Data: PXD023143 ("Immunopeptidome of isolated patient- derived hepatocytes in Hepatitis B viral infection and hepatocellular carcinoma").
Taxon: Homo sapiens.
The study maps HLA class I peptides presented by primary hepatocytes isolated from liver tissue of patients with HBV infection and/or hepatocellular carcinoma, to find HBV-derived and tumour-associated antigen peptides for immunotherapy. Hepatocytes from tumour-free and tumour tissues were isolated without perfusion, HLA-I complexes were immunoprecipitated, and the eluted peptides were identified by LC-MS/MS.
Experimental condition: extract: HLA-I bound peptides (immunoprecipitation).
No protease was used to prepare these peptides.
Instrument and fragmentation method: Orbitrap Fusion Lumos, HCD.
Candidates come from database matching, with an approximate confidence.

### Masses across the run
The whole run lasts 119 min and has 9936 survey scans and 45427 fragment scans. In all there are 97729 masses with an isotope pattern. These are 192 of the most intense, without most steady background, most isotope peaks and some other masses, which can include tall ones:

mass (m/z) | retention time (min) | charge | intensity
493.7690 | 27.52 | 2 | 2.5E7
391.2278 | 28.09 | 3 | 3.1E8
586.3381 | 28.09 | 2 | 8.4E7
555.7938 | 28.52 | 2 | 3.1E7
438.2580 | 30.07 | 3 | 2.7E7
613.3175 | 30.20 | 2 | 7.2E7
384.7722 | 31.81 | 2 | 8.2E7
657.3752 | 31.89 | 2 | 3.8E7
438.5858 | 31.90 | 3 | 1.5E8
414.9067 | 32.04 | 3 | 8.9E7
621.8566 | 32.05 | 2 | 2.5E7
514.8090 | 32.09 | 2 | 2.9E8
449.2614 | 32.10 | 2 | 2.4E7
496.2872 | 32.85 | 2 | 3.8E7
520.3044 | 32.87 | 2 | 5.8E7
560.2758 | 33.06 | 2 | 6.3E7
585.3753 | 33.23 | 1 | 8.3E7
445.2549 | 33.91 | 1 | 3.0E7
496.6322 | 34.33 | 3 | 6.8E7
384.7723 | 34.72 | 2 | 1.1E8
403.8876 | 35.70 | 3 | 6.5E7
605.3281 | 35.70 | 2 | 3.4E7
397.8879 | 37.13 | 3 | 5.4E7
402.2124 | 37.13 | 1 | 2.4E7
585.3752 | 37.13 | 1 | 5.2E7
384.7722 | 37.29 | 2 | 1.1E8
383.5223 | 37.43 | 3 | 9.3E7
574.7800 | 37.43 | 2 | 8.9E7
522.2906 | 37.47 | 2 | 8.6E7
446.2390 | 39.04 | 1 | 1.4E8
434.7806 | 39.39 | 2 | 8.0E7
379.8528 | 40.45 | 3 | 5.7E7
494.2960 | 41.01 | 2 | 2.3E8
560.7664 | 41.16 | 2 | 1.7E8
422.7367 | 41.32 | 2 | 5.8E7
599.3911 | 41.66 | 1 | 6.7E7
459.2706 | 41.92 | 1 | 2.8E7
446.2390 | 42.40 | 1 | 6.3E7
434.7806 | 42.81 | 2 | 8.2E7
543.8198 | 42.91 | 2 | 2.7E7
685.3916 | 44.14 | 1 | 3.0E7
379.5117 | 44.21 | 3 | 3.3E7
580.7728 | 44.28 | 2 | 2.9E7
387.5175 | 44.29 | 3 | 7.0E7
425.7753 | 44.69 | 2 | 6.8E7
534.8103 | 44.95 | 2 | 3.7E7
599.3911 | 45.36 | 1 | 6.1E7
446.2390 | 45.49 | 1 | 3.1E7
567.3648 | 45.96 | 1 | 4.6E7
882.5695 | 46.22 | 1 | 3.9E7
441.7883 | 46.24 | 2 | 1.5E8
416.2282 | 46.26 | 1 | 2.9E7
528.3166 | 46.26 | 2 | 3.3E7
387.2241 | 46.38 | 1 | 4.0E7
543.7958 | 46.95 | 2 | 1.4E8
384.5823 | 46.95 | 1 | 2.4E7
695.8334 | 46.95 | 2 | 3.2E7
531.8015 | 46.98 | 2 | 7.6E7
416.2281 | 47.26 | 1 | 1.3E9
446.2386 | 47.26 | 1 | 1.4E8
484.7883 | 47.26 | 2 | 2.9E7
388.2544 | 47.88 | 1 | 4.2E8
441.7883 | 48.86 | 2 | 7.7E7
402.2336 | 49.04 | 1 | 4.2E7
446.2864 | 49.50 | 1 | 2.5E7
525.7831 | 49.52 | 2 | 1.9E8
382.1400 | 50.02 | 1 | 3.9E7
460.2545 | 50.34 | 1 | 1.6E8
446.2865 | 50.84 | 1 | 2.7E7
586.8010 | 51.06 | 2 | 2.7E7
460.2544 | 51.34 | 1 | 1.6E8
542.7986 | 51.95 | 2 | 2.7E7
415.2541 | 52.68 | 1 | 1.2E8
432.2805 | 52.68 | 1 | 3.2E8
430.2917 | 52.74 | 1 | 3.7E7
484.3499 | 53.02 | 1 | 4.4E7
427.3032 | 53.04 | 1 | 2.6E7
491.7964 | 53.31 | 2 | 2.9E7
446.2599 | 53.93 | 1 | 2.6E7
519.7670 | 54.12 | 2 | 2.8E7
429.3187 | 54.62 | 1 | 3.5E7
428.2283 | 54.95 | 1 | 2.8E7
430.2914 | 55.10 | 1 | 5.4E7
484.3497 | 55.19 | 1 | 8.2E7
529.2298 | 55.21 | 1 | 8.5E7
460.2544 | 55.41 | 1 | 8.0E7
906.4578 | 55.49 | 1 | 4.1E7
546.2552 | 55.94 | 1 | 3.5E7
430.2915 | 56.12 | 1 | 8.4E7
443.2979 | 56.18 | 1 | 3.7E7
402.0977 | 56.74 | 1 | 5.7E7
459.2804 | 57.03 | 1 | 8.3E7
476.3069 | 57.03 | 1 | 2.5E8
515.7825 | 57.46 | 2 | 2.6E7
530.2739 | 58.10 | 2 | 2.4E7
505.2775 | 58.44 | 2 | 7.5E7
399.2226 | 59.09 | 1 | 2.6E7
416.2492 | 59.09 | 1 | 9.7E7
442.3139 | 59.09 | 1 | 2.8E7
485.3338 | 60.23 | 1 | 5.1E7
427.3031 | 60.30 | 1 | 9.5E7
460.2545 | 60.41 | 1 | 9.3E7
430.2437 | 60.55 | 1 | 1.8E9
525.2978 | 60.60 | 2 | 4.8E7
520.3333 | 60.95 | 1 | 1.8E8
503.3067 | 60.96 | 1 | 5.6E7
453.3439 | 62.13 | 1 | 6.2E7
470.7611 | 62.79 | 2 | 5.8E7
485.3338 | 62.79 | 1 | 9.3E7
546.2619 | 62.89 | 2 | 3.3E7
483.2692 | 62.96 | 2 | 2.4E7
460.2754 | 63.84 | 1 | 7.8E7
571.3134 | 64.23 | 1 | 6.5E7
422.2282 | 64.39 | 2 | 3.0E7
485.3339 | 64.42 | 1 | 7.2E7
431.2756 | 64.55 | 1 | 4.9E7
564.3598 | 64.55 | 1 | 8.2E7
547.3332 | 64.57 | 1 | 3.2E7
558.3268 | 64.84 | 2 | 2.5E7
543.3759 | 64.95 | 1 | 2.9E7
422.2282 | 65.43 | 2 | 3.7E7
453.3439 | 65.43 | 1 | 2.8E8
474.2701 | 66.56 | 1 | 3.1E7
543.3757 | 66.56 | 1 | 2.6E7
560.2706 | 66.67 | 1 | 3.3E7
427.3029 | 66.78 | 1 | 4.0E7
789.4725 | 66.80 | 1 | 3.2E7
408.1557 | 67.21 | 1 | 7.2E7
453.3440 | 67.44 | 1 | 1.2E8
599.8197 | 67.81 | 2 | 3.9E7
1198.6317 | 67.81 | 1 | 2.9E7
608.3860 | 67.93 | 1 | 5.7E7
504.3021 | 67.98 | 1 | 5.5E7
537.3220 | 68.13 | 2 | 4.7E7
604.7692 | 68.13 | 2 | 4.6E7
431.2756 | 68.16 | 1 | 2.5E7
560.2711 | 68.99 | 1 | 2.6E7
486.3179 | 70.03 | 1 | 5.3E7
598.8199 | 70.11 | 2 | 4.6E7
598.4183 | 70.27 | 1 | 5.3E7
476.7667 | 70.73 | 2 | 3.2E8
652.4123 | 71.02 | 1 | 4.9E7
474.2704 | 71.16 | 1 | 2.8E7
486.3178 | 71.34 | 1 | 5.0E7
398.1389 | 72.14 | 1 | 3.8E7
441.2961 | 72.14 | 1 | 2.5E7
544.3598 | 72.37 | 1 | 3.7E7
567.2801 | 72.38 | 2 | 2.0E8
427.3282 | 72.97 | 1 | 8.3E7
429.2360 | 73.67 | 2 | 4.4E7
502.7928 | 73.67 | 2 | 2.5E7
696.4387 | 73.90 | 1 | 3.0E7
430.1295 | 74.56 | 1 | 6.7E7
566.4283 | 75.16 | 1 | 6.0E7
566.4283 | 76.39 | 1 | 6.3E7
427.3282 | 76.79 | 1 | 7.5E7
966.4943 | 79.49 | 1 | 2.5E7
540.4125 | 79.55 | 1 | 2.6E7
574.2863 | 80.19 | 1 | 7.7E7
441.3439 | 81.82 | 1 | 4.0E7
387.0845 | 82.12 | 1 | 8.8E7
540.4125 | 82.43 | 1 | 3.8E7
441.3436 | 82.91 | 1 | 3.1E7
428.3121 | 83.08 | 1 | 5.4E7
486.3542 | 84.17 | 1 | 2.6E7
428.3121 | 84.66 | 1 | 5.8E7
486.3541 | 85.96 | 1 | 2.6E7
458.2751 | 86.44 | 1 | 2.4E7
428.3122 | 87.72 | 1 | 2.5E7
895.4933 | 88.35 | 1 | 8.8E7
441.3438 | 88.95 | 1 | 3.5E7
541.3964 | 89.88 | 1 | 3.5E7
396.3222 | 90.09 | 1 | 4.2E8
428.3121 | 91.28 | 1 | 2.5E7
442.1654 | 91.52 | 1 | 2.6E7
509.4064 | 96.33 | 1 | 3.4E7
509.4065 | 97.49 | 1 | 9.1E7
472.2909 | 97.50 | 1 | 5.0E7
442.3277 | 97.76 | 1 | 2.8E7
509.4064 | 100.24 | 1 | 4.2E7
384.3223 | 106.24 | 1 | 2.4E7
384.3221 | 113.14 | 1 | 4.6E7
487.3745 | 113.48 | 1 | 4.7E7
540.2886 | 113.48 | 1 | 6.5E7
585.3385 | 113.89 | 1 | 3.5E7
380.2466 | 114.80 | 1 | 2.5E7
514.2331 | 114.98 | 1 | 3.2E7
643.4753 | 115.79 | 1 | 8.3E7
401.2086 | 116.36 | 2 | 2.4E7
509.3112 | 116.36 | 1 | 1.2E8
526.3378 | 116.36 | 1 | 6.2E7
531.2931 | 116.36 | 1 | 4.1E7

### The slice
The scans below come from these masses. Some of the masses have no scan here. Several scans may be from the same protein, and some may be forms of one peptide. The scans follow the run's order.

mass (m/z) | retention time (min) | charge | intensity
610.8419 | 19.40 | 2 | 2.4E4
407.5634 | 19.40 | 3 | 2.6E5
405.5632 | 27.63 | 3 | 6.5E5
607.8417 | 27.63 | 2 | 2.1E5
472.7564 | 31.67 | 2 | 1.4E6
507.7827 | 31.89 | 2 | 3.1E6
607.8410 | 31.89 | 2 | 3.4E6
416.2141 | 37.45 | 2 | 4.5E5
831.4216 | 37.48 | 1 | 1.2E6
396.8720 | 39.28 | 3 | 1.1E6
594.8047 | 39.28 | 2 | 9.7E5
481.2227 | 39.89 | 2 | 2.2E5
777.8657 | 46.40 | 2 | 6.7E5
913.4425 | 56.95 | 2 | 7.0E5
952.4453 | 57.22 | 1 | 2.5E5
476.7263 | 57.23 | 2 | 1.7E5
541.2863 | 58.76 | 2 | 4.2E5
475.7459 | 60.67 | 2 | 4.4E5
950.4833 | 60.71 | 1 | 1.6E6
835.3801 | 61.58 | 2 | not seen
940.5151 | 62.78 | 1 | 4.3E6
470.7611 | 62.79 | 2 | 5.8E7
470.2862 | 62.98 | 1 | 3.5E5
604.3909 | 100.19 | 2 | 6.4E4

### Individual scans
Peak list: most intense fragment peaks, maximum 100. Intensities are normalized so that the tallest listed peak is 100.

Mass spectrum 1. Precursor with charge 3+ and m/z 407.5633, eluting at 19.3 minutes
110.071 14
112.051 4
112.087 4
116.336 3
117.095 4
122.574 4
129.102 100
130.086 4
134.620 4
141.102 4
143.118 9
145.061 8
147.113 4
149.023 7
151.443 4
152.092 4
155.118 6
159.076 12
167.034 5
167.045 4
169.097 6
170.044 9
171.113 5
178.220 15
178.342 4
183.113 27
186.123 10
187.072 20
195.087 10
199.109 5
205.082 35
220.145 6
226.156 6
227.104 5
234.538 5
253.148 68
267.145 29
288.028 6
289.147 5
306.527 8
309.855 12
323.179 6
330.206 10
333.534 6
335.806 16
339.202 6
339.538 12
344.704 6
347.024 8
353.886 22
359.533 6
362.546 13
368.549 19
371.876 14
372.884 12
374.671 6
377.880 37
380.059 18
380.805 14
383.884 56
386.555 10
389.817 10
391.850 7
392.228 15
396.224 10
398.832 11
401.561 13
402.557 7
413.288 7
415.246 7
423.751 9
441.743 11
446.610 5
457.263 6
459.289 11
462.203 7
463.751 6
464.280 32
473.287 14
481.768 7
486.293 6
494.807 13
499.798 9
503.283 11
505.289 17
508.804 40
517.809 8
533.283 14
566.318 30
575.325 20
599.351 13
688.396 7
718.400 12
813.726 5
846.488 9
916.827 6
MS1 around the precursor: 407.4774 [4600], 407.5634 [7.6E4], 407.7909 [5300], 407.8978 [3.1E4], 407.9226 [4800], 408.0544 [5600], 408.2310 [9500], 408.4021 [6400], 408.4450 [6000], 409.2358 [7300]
Likeliest peptide: [-17.0265]-QVKGHGKKVADA (99%)
Interpreted peaks: 110.071 = H immonium | 183.113 = a2 | 187.072 = y2-H2O | 205.082 = y2 | 267.145 = b5^2 | 339.202 = b3 | 344.704 = y7^2 | 396.224 = b4 | 401.561 = precursor-H2O^3 | 413.288 = int GKKV | 423.751 = b8^2 | 441.743 = y9^2 | 464.280 = b9-H2O^2 | 473.287 = b9^2 | 499.798 = b10-H2O^2 | 503.283 = y5 | 505.289 = a5 | 508.804 = b10^2 | 533.283 = b5 | 566.318 = b11^2 | 688.396 = y7 | 718.400 = b7 | 846.488 = b8

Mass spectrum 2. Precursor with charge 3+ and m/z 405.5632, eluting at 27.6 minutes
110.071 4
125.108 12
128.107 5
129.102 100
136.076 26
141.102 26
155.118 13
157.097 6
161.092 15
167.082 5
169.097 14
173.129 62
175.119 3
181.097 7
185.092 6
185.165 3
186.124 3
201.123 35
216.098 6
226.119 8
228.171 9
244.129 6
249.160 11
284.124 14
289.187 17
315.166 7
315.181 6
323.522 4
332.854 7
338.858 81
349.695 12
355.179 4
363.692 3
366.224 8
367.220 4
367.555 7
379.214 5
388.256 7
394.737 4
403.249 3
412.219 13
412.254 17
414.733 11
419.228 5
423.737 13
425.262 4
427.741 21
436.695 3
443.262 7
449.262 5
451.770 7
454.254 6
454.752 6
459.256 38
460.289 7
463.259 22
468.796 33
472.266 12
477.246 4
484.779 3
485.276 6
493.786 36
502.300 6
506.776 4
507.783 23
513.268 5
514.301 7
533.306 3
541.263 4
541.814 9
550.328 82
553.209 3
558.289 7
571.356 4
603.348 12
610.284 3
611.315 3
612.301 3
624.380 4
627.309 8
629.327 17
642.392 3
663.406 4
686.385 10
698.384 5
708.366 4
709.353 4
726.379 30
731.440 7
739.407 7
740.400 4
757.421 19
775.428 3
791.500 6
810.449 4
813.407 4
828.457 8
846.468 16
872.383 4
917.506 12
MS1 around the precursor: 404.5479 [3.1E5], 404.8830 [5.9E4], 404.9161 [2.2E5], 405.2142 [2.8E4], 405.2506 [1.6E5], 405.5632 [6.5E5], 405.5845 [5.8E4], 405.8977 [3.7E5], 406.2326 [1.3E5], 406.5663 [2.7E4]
Likeliest peptide: LSPADKTNVKAA (99%)
Interpreted peaks: 161.092 = y2 | 173.129 = a2 | 201.123 = b2 | 284.124 = int PAD | 289.187 = y3 | 315.166 = int ADK | 338.858 = y10^3 | 366.224 = y7^2 | 388.256 = y4 | 412.219 = int PADK | 414.733 = y8-H2O^2 | 423.737 = y8^2 | 443.262 = int KTNV | 459.256 = y9^2 | 485.276 = y5-NH3 | 502.300 = y5 | 507.783 = y10^2 | 513.268 = int PADKT | 603.348 = y6 | 627.309 = int PADKTN | 731.440 = y7 | 828.457 = y8-H2O | 846.468 = y8 | 917.506 = y9

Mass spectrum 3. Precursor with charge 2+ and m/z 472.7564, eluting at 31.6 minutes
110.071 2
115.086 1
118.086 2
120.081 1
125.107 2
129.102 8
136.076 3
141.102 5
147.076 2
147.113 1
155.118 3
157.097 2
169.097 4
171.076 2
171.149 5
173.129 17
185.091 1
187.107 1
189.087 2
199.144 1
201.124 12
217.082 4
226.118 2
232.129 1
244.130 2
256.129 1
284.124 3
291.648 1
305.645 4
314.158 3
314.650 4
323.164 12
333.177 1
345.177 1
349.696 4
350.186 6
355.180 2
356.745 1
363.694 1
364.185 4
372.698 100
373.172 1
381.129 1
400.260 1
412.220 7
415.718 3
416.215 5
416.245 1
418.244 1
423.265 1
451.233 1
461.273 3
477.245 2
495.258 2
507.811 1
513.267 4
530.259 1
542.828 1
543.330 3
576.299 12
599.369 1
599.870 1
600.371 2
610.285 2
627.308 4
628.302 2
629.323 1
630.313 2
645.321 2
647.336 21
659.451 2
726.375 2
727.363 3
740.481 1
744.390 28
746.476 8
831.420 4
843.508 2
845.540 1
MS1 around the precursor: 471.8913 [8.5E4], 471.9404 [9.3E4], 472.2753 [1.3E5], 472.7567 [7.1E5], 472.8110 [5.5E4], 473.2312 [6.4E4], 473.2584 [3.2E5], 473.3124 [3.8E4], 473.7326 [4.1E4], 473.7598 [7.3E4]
Relative to scan 2, this peptide measures about 270.17 Da lighter. Shared peaks include scan 2's b2. Shifted by that mass: that scan's y4 to 118.086 (y1 here), y5 to 232.129 (y2 here), y6 to 333.177 (y3 here), y7 to 461.273 (y4 here), y8 to 576.299 (y5 here).
Likeliest peptide: LSPADKTNV (99%)
Interpreted peaks: 118.086 = y1 | 141.102 = int PA-CO | 157.097 = int SP-CO | 169.097 = int PA | 173.129 = a2 | 185.091 = int SP | 201.124 = b2 | 232.129 = y2 | 244.130 = int DK | 256.129 = int SPA | 284.124 = int PAD | 333.177 = y3 | 345.177 = int DKT | 363.694 = y7-H2O^2 | 364.185 = y7-NH3^2 | 372.698 = y7^2 | 412.220 = int PADK | 416.215 = y8^2 | 461.273 = y4 | 513.267 = int PADKT | 576.299 = y5 | 627.308 = int PADKTN | 629.323 = y6-H2O | 630.313 = y6-NH3 | 647.336 = y6 | 726.375 = y7-H2O | 727.363 = y7-NH3 | 744.390 = y7 | 831.420 = y8

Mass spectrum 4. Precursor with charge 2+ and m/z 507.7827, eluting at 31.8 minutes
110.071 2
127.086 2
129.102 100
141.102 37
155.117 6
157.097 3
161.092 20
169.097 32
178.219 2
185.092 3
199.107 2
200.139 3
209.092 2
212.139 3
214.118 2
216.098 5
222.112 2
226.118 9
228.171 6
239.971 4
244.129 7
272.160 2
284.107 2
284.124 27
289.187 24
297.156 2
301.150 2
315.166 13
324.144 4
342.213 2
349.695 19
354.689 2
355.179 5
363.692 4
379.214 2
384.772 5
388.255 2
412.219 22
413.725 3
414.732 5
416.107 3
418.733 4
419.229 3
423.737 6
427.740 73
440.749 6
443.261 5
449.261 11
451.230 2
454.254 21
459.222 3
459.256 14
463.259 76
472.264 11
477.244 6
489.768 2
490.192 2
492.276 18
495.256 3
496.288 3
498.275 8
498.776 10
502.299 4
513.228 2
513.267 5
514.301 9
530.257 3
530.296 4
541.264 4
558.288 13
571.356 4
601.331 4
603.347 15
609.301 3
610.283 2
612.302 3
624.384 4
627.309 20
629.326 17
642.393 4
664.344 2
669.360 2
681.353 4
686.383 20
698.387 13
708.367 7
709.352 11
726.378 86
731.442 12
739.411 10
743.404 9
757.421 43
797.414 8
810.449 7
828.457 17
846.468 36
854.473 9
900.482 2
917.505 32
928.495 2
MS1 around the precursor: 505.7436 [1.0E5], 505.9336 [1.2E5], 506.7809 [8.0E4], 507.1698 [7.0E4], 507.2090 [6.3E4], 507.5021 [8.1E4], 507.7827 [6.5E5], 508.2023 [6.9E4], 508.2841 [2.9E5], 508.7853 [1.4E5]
Against scan 2, the neutral mass is about 200.12 Da lighter. The peaks in common include that scan's y4, y5, y6, y7, y8, y8^2, y9 and y9^2.
Likeliest peptide: PADKTNVKAA (99%)
Interpreted peaks: 141.102 = a2 | 161.092 = y2 | 169.097 = b2 | 200.139 = int KA | 214.118 = int NV | 216.098 = int TN | 228.171 = int VK | 244.129 = int DK | 272.160 = y3-NH3 | 284.124 = b3 | 289.187 = y3 | 315.166 = int ADK | 342.213 = int NVK | 354.689 = b7-H2O^2 | 355.179 = b7-NH3^2 | 363.692 = b7^2 | 388.255 = y4 | 412.219 = b4 | 414.732 = y8-H2O^2 | 418.733 = b8-H2O^2 | 419.229 = b8-NH3^2 | 423.737 = y8^2 | 427.740 = b8^2 | 443.261 = int KTNV | 454.254 = b9-H2O^2 | 459.222 = int DKTN | 459.256 = y9^2 | 463.259 = b9^2 | 495.256 = b5-H2O | 498.776 = precursor-H2O^2 | 502.299 = y5 | 513.267 = b5 | 603.347 = y6 | 609.301 = b6-H2O | 610.283 = b6-NH3 | 627.309 = b6 | 698.387 = a7 | 708.367 = b7-H2O | 709.352 = b7-NH3 | 726.378 = b7 | 731.442 = y7 | 828.457 = y8-H2O | 846.468 = y8 | 854.473 = b8 | 900.482 = y9-NH3 | 917.505 = y9

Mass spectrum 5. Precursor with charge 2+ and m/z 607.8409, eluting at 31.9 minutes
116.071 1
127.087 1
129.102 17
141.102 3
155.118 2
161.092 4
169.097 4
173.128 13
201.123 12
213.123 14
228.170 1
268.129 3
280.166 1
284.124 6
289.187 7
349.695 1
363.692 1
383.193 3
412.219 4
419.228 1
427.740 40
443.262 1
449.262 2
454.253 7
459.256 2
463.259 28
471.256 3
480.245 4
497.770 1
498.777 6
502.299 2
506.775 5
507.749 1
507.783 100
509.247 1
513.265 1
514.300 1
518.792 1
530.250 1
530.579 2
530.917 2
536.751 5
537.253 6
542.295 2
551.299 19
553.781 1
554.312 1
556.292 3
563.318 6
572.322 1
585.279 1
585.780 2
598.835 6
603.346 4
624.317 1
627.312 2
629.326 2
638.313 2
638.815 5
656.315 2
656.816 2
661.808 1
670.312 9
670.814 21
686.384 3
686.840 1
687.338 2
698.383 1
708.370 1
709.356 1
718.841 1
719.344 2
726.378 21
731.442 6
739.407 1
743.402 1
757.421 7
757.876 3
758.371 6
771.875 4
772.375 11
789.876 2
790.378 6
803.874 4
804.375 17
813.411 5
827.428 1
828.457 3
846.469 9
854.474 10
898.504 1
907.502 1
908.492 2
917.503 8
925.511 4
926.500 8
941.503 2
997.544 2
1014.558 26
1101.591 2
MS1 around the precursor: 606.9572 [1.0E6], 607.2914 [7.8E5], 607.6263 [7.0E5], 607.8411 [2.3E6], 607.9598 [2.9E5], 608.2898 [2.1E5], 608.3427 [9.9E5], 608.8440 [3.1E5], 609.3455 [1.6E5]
Same neutral mass as scan 2, in a different charge state, but 4 min later. The peaks in common include that scan's y3, y5, y6, y7, y8, y9, y9^2 and y10^2.
Likeliest peptide: LSPADKTNVKAA (99%)
Interpreted peaks: 141.102 = int PA-CO | 161.092 = y2 | 169.097 = int PA | 173.128 = a2 | 201.123 = b2 | 228.170 = int VK | 280.166 = b3-H2O | 284.124 = int PAD | 289.187 = y3 | 412.219 = int PADK | 443.262 = int KTNV | 459.256 = y9^2 | 498.777 = y10-H2O^2 | 502.299 = y5 | 507.783 = y10^2 | 513.265 = int PADKT | 518.792 = b10-H2O^2 | 542.295 = y11-H2O^2 | 551.299 = y11^2 | 554.312 = b11-H2O^2 | 563.318 = b11^2 | 598.835 = precursor-H2O^2 | 603.346 = y6 | 627.312 = int PADKTN | 731.442 = y7 | 827.428 = b8 | 828.457 = y8-H2O | 846.469 = y8 | 898.504 = a9 | 908.492 = b9-H2O | 917.503 = y9 | 926.500 = b9 | 1014.558 = y10 | 1101.591 = y11

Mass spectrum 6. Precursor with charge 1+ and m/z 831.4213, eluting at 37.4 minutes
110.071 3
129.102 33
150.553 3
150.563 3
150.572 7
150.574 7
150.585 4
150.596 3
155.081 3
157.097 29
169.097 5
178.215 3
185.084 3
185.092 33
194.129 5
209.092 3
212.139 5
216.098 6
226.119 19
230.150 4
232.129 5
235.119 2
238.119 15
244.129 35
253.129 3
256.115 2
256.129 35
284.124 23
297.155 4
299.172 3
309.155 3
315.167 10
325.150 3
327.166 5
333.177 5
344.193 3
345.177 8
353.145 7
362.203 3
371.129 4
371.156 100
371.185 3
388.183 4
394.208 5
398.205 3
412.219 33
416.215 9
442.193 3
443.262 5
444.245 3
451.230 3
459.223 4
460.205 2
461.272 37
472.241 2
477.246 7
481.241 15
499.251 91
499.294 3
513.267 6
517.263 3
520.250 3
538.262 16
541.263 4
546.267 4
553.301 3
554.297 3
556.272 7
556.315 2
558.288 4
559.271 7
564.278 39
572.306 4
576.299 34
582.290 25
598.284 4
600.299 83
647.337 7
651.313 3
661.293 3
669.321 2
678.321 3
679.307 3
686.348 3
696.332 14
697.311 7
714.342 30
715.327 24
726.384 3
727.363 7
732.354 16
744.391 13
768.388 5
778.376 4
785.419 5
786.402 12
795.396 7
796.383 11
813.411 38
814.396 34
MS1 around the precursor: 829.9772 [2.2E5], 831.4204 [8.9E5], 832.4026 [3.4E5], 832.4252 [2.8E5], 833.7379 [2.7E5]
Compared with scan 3, the neutral mass is about 113.08 Da lighter. Recurring here: scan 3's y2, y3, y4, y5, y6 and y7.
Likeliest peptide: SPADKTNV (99%)
Interpreted peaks: 157.097 = a2 | 169.097 = int PA | 185.092 = b2 | 212.139 = int KT-H2O | 216.098 = int TN | 230.150 = int KT | 232.129 = y2 | 244.129 = int DK | 256.129 = b3 | 284.124 = int PAD | 315.167 = y3-H2O | 327.166 = int DKT-H2O | 333.177 = y3 | 344.193 = int KTN | 345.177 = int DKT | 353.145 = b4-H2O | 371.156 = b4 | 412.219 = int PADK | 416.215 = int ADKT | 443.262 = y4-H2O | 444.245 = y4-NH3 | 459.223 = int DKTN | 461.272 = y4 | 481.241 = b5-H2O | 499.251 = b5 | 513.267 = int PADKT | 558.288 = y5-H2O | 559.271 = y5-NH3 | 572.306 = a6 | 576.299 = y5 | 582.290 = b6-H2O | 600.299 = b6 | 647.337 = y6 | 686.348 = a7 | 696.332 = b7-H2O | 697.311 = b7-NH3 | 714.342 = b7 | 726.384 = y7-H2O | 727.363 = y7-NH3 | 744.391 = y7 | 813.411 = precursor-H2O | 814.396 = precursor-NH3

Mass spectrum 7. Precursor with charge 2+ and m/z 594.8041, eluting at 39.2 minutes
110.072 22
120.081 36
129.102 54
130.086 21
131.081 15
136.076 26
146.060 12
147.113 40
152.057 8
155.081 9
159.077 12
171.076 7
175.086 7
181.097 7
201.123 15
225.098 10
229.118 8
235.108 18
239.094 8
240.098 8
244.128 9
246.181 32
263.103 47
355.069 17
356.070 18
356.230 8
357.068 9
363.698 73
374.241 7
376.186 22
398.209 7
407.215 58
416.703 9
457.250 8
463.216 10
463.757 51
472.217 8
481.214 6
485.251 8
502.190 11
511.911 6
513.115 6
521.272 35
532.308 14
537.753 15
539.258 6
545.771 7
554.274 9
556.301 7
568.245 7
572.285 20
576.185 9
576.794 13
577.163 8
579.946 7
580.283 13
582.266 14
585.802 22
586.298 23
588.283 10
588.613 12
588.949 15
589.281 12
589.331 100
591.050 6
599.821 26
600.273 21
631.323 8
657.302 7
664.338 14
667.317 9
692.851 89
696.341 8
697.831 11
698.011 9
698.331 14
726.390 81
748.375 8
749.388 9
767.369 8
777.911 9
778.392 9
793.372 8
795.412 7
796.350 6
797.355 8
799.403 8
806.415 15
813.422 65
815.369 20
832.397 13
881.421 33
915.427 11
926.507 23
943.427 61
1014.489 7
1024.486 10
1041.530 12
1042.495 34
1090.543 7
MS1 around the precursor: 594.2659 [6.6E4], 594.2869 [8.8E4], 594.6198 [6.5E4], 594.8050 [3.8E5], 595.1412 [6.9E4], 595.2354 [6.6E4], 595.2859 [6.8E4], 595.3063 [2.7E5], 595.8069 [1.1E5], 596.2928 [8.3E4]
Likeliest peptide: FDLSHGSAQVK (99%)
Interpreted peaks: 110.072 = H immonium | 120.081 = F immonium | 129.102 = y1-H2O | 130.086 = y1-NH3 | 131.081 = int SA-CO | 147.113 = y1 | 159.077 = int SA | 201.123 = int LS | 225.098 = int SH | 229.118 = int DL | 235.108 = a2 | 246.181 = y2 | 263.103 = b2 | 356.230 = y3-H2O | 363.698 = y7^2 | 374.241 = y3 | 376.186 = b3 | 398.209 = y8-H2O^2 | 407.215 = y8^2 | 463.216 = b4 | 463.757 = y9^2 | 472.217 = b9^2 | 521.272 = y10^2 | 532.308 = y5 | 572.285 = a5 | 582.266 = b5-H2O | 585.802 = precursor-H2O^2 | 589.331 = y6 | 600.273 = b5 | 657.302 = b6 | 726.390 = y7 | 795.412 = y8-H2O | 797.355 = b8-H2O | 813.422 = y8 | 815.369 = b8 | 915.427 = a9 | 926.507 = y9 | 943.427 = b9 | 1024.486 = b10-H2O | 1041.530 = y10 | 1042.495 = b10

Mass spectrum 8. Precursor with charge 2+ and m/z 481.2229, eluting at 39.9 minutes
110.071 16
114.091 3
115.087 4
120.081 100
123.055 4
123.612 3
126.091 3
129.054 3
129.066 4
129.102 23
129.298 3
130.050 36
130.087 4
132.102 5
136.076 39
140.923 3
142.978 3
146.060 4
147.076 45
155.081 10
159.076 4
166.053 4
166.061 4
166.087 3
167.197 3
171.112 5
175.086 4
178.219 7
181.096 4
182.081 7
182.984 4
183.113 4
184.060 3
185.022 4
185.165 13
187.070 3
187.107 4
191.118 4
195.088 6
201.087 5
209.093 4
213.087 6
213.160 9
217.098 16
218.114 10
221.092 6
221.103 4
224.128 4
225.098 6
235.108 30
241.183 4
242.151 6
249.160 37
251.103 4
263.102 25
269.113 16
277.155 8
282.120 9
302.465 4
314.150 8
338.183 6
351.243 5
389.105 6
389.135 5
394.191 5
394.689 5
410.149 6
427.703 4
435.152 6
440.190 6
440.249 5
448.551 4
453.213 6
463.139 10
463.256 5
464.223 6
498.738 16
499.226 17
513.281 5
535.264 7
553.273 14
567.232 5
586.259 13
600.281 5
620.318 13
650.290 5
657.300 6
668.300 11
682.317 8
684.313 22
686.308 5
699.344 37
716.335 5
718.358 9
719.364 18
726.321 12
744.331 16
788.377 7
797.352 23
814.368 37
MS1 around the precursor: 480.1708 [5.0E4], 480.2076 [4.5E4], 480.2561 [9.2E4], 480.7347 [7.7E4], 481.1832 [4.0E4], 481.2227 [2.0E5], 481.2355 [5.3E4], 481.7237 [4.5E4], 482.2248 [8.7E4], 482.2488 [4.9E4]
Compared with scan 7, the neutral mass is about 227.16 Da lighter. Recurring here: scan 7's b2, b5 and b6. Shifted by that mass: that scan's y3 to 147.076 (y1 here), y7 to 499.226 (y5 here), y8 to 586.259 (y6 here), y9 to 699.344 (y7 here), y10 to 814.368 (y8 here).
Likeliest peptide: FDLSHGSAQ (99%)
Interpreted peaks: 110.071 = H immonium | 120.081 = F immonium | 129.066 = y1-H2O | 130.050 = y1-NH3 | 147.076 = y1 | 159.076 = int SA | 195.088 = int HG | 201.087 = y2-NH3 | 218.114 = y2 | 225.098 = int SH | 235.108 = a2 | 263.102 = b2 | 282.120 = int SHG | 338.183 = int LSH | 499.226 = y5 | 586.259 = y6 | 600.281 = b5 | 657.300 = b6 | 682.317 = y7-NH3 | 699.344 = y7 | 716.335 = a7 | 726.321 = b7-H2O | 744.331 = b7 | 797.352 = b8-H2O | 814.368 = y8

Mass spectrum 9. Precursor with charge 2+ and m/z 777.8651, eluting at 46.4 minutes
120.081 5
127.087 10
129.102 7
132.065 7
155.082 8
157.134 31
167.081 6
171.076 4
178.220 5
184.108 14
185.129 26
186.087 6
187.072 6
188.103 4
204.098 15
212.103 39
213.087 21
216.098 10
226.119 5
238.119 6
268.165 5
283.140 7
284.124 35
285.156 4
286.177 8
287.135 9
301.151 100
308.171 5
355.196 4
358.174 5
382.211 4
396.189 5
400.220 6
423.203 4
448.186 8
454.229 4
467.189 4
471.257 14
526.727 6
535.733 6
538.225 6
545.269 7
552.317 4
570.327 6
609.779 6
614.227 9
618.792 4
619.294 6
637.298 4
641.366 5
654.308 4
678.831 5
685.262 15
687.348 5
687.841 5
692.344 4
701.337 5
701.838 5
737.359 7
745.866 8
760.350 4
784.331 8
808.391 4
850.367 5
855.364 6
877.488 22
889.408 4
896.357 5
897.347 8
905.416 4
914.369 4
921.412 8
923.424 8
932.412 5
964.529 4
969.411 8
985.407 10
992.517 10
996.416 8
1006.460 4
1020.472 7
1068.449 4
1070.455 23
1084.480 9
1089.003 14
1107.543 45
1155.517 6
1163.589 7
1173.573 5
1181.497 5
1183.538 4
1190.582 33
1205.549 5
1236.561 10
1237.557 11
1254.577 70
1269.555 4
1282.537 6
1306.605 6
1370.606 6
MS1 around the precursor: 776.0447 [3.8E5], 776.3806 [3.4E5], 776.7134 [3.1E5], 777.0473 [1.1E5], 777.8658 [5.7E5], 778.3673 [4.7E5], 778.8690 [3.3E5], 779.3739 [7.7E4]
Likeliest peptide: ALTNAVAHVDDM[+15.9949]PNA (99%)
Interpreted peaks: 157.134 = a2 | 184.108 = int PN-CO | 185.129 = b2 | 186.087 = y2-H2O | 187.072 = y2-NH3 | 188.103 = int TN-CO | 204.098 = y2 | 212.103 = int PN | 216.098 = int TN | 268.165 = b3-H2O | 283.140 = y3-H2O | 284.124 = y3-NH3 | 285.156 = int NAV | 286.177 = b3 | 287.135 = int TNA | 301.151 = y3 | 308.171 = int VAH | 382.211 = b4-H2O | 400.220 = b4 | 423.203 = int AHVD | 448.186 = y4 | 454.229 = b5-NH3 | 467.189 = int HVDD | 471.257 = b5 | 545.269 = b11-H2O^2 | 552.317 = b6-H2O | 570.327 = b6 | 618.792 = b12-H2O^2 | 619.294 = b12-H2O^2 isotope | 641.366 = b7 | 745.866 = precursor-CH4SO^2 | 850.367 = y8-CH4SO | 877.488 = b9 | 896.357 = y8-H2O | 897.347 = y8-NH3 | 914.369 = y8 | 921.412 = y9-CH4SO | 964.529 = a10 | 985.407 = y9 | 992.517 = b10 | 1020.472 = y10-CH4SO | 1084.480 = y10 | 1107.543 = b11 | 1155.517 = y11 | 1190.582 = b12-CH4SO | 1205.549 = y12-CH4SO | 1236.561 = b12-H2O | 1237.557 = b12-NH3 | 1254.577 = b12 | 1269.555 = y12 | 1306.605 = y13-CH4SO | 1370.606 = y13

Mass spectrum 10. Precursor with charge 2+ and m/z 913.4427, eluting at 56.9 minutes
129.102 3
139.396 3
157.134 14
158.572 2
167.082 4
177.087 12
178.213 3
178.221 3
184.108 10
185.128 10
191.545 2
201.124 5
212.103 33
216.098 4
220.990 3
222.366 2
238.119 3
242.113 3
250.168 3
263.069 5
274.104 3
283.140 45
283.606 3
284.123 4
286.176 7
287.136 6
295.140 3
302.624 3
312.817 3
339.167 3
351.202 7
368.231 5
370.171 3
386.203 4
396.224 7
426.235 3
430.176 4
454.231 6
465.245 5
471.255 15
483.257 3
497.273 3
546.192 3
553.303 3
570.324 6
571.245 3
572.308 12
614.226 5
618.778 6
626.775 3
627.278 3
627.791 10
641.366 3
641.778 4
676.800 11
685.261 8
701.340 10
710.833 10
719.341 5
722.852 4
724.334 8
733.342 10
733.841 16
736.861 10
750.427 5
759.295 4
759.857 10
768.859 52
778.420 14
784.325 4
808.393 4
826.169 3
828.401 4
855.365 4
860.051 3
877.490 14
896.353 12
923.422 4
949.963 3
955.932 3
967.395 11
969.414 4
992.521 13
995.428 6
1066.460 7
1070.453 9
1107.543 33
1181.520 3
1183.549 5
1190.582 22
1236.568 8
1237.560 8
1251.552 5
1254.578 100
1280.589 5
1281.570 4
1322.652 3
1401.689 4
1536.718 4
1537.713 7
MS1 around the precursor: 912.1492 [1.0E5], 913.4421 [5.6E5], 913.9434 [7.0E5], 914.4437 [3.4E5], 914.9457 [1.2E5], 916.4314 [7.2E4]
Relative to scan 9, this peptide measures about 271.16 Da heavier. The peaks in common include that scan's b3, b5, b6, b7, b9, b10, b11 and b12. Shifted by that mass: that scan's y3 to 572.308 (y6 here), y4 to 719.341 (y7 here).
Likeliest peptide: ALTNAVAHVDDM[+15.9949]PNALSA (99%)
Interpreted peaks: 157.134 = a2 | 177.087 = y2 | 184.108 = int PN-CO | 185.128 = b2 | 201.124 = int LS | 212.103 = int PN | 216.098 = int TN | 263.069 = int DM[+15.9949] | 283.140 = int PNA | 286.176 = b3 | 287.136 = int TNA | 386.203 = int TNAV | 396.224 = int PNAL | 430.176 = int M[+15.9949]PNA | 454.231 = b5-NH3 | 471.255 = b5 | 483.257 = int PNALS | 553.303 = b6-NH3 | 570.324 = b6 | 572.308 = y6 | 627.791 = b12^2 | 641.366 = b7 | 719.341 = y7 | 724.334 = b14-H2O^2 | 733.342 = b14^2 | 733.841 = b14^2 isotope | 750.427 = a8 | 759.857 = b15-H2O^2 | 768.859 = b15^2 | 778.420 = b8 | 877.490 = b9 | 992.521 = b10 | 1107.543 = b11 | 1190.582 = b12-CH4SO | 1236.568 = b12-H2O | 1237.560 = b12-NH3 | 1254.578 = b12 | 1536.718 = b15 | 1537.713 = b15 isotope

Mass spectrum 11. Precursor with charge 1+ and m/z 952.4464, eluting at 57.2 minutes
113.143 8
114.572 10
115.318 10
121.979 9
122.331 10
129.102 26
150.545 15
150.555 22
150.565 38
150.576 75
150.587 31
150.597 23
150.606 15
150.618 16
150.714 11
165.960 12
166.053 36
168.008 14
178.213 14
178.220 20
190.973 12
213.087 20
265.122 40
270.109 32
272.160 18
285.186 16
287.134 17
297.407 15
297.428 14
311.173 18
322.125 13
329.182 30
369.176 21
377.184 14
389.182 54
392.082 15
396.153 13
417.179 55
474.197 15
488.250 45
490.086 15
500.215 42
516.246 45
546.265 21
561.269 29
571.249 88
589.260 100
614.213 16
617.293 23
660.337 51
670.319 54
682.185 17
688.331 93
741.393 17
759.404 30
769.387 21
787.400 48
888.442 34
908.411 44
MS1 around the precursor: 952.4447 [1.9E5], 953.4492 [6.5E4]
Likeliest peptide: VPDGFTAVM[+15.9949] (99%)
Interpreted peaks: 166.053 = y1 | 265.122 = y2 | 270.109 = int PDG | 272.160 = y3-CH4SO | 369.176 = b4 | 377.184 = int GFTA | 417.179 = int PDGF | 488.250 = a5 | 516.246 = b5 | 589.260 = int PDGFTA | 617.293 = b6 | 660.337 = a7 | 670.319 = b7-H2O | 688.331 = b7 | 759.404 = a8 | 769.387 = b8-H2O | 787.400 = b8 | 888.442 = precursor-CH4SO

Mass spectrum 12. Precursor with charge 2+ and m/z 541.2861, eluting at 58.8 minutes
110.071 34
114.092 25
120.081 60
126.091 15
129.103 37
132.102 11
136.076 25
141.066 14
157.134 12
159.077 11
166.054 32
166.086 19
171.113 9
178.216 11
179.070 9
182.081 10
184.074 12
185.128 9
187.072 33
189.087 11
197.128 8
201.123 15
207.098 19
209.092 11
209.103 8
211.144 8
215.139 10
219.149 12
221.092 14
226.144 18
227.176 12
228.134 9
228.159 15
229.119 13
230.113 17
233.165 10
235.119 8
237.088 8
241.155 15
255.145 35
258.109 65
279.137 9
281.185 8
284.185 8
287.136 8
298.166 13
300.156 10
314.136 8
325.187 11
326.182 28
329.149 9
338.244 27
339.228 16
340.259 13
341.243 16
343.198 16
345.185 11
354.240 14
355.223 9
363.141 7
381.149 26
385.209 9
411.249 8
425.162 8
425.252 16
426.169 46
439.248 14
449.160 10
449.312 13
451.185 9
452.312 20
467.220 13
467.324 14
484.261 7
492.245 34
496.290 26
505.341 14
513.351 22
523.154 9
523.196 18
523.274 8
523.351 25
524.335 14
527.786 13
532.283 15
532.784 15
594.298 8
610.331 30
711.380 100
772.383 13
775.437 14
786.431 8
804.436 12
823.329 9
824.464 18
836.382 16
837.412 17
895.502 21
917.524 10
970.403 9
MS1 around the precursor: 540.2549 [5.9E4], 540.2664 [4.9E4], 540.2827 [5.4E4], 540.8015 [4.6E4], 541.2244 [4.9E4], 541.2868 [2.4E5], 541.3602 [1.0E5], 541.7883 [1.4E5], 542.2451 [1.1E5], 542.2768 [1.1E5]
Likeliest peptide: ADALTNAVAHV (99%)
Interpreted peaks: 110.071 = H immonium | 159.077 = a2 | 187.072 = b2 | 230.113 = a3 | 255.145 = y2 | 258.109 = b3 | 287.136 = int TNA | 300.156 = int DAL | 326.182 = y3 | 425.252 = y4 | 439.248 = y9-H2O^2 | 496.290 = y5 | 532.283 = precursor-H2O^2 | 532.784 = precursor-H2O^2 isotope | 610.331 = y6 | 711.380 = y7 | 824.464 = y8 | 895.502 = y9

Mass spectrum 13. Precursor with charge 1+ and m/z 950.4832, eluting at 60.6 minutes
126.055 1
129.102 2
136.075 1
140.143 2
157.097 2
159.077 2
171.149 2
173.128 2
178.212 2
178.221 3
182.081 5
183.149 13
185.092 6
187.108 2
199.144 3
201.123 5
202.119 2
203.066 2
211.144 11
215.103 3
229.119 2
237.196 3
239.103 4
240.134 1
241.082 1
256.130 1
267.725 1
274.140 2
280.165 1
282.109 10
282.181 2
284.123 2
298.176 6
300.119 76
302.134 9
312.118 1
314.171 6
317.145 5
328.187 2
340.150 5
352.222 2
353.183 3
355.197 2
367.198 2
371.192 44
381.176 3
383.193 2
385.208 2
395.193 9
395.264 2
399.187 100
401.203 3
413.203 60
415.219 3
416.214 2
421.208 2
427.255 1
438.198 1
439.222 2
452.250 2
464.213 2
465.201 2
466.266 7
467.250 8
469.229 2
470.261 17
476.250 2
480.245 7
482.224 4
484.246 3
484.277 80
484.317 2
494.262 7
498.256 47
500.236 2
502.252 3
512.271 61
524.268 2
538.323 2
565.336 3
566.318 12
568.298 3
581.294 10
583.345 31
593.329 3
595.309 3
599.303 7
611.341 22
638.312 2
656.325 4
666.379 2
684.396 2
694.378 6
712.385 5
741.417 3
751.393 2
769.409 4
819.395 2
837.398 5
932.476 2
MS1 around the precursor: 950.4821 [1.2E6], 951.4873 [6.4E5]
Likeliest peptide: LPSDVVTGY (99%)
Interpreted peaks: 136.075 = Y immonium | 182.081 = y1 | 183.149 = a2 | 211.144 = b2 | 239.103 = y2 | 282.109 = int PSD-H2O | 284.123 = int SDV-H2O | 298.176 = b3 | 300.119 = int PSD | 302.134 = int SDV | 314.171 = int DVV | 340.150 = y3 | 385.208 = a4 | 395.193 = b4-H2O | 399.187 = int PSDV | 401.203 = int SDVV | 413.203 = b4 | 415.219 = int DVVT | 421.208 = y4-H2O | 439.222 = y4 | 484.277 = a5 | 494.262 = b5-H2O | 498.256 = int PSDVV | 512.271 = b5 | 583.345 = a6 | 593.329 = b6-H2O | 599.303 = int PSDVVT | 611.341 = b6 | 684.396 = a7 | 694.378 = b7-H2O | 712.385 = b7 | 741.417 = a8 | 751.393 = b8-H2O | 769.409 = b8 | 819.395 = y8-H2O | 837.398 = y8 | 932.476 = precursor-H2O

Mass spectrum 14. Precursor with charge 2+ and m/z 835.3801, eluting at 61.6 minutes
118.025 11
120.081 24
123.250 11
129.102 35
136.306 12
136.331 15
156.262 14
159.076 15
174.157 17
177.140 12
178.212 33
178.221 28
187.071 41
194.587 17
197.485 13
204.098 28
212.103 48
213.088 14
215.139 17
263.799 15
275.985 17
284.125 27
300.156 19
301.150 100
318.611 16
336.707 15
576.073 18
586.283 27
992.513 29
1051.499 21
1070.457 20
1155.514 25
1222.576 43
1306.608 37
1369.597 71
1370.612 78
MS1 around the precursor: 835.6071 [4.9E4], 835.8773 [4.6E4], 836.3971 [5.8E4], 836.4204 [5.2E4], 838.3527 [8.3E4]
Compared with scan 9, this peptide measures about 115.03 Da heavier. The peaks in common include that scan's y2, y3, y11 and y13. Shifted by that mass: scan 9's b2 to 300.156 (b3 here), b5 to 586.283 (b6 here), b9 to 992.513 (b10 here), b11 to 1222.576 (b12 here), b12 to 1369.597 (b13 here).
Likeliest peptide: DALTNAVAHVDDM[+15.9949]PNA (99%)
Interpreted peaks: 159.076 = a2 | 187.071 = b2 | 204.098 = y2 | 212.103 = int PN | 215.139 = int LT | 284.125 = y3-NH3 | 300.156 = b3 | 301.150 = y3 | 586.283 = b6 | 992.513 = b10 | 1155.514 = y11 | 1222.576 = b12 | 1306.608 = y13-CH4SO | 1369.597 = b13 | 1370.612 = y13

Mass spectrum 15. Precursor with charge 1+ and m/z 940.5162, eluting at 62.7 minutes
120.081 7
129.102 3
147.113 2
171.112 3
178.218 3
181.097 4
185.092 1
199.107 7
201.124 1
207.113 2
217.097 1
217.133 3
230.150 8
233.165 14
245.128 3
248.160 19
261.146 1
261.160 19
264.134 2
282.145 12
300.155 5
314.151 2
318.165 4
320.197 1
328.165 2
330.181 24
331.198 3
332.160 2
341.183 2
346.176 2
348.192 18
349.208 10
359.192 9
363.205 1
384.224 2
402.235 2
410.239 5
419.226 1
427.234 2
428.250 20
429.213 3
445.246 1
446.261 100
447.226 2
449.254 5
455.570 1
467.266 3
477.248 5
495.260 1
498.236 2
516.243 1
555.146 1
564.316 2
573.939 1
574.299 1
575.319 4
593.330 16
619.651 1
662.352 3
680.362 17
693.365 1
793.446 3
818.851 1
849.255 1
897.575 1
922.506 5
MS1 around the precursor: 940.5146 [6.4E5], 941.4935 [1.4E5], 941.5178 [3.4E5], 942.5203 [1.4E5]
Likeliest peptide: FLSFPTTK (99%)
Interpreted peaks: 120.081 = F immonium | 129.102 = y1-H2O | 147.113 = y1 | 171.112 = int PT-CO | 181.097 = int PT-H2O | 199.107 = int PT | 201.124 = int LS | 217.133 = int FP-CO | 230.150 = y2-H2O | 233.165 = a2 | 245.128 = int FP | 248.160 = y2 | 261.160 = b2 | 282.145 = int PTT-H2O | 300.155 = int PTT | 314.151 = int SFP-H2O | 320.197 = a3 | 328.165 = int FPT-H2O | 331.198 = y3-H2O | 332.160 = int SFP | 346.176 = int FPT | 348.192 = b3 | 349.208 = y3 | 428.250 = y4-H2O | 445.246 = int LSFP | 446.261 = y4 | 447.226 = int FPTT | 467.266 = a4 | 477.248 = b4-H2O | 495.260 = b4 | 574.299 = b5-H2O | 575.319 = y5-H2O | 593.330 = y5 | 662.352 = y6-H2O | 680.362 = y6 | 693.365 = b6 | 793.446 = y7 | 922.506 = precursor-H2O

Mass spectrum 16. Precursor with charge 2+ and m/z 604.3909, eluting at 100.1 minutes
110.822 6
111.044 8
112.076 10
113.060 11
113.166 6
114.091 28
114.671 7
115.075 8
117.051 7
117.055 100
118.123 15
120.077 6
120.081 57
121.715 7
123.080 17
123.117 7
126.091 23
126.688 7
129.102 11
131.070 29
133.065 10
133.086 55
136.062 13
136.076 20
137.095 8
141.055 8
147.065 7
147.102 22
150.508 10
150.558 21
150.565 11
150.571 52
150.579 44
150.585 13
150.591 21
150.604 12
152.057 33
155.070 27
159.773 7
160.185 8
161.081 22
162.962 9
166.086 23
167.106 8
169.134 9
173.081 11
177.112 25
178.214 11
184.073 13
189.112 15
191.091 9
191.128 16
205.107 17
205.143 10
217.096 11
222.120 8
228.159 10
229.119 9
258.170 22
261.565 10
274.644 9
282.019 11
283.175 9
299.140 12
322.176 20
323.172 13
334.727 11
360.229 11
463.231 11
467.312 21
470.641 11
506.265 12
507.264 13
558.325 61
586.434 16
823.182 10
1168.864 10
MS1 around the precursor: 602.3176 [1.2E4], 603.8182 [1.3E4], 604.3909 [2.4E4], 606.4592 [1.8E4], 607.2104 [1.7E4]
Likeliest peptide: unassigned

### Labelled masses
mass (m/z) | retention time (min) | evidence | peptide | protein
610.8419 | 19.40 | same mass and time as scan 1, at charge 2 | [-17.0265]-QVKGHGKKVADA | HBA1 (or a close relative)
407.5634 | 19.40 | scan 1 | [-17.0265]-QVKGHGKKVADA | HBA1 (or a close relative)
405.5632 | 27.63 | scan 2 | LSPADKTNVKAA | HBA1 (or a close relative)
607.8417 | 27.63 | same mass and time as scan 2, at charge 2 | LSPADKTNVKAA | HBA1 (or a close relative)
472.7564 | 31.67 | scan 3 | LSPADKTNV | HBA1 (or a close relative)
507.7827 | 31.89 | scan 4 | PADKTNVKAA | HBA1 (or a close relative)
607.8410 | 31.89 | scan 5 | LSPADKTNVKAA | HBA1 (or a close relative)
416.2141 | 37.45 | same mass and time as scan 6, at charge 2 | SPADKTNV | HBA1 (or a close relative)
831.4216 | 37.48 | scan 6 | SPADKTNV | HBA1 (or a close relative)
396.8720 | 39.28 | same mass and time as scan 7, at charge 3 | FDLSHGSAQVK | HBA1 (or a close relative)
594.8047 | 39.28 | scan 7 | FDLSHGSAQVK | HBA1 (or a close relative)
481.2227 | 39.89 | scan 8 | FDLSHGSAQ | HBA1 (or a close relative)
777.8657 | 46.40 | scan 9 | ALTNAVAHVDDM[+15.9949]PNA | HBA1 (or a close relative)
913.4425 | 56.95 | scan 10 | ALTNAVAHVDDM[+15.9949]PNALSA | HBA1 (or a close relative)
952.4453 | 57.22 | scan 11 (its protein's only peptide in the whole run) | VPDGFTAVM[+15.9949] | RNPEP (rests on one peptide)
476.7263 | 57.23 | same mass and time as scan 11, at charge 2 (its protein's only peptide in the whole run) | VPDGFTAVM[+15.9949] | RNPEP (rests on one peptide)
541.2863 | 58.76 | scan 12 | ADALTNAVAHV | HBA1 (or a close relative)
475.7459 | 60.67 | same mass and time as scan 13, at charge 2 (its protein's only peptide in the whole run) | LPSDVVTGY | INO80C (rests on one peptide)
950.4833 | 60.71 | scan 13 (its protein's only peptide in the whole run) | LPSDVVTGY | INO80C (rests on one peptide)
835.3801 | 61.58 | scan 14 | DALTNAVAHVDDM[+15.9949]PNA | HBA1 (or a close relative)
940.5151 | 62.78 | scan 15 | FLSFPTTK | HBA1 (or a close relative)
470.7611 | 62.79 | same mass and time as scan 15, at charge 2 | FLSFPTTK | HBA1 (or a close relative)
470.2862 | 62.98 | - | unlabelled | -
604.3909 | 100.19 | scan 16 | unlabelled | -

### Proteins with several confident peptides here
- Scans 1, 2, 3, 4, 5, 6, 7, 8, 9, 10, 12, 14 and 15: 12 peptides of Hemoglobin subunit alpha (HBA1, P69905). These scans cover residues 3-14, 34-41 and 47-83 of its 142 residues.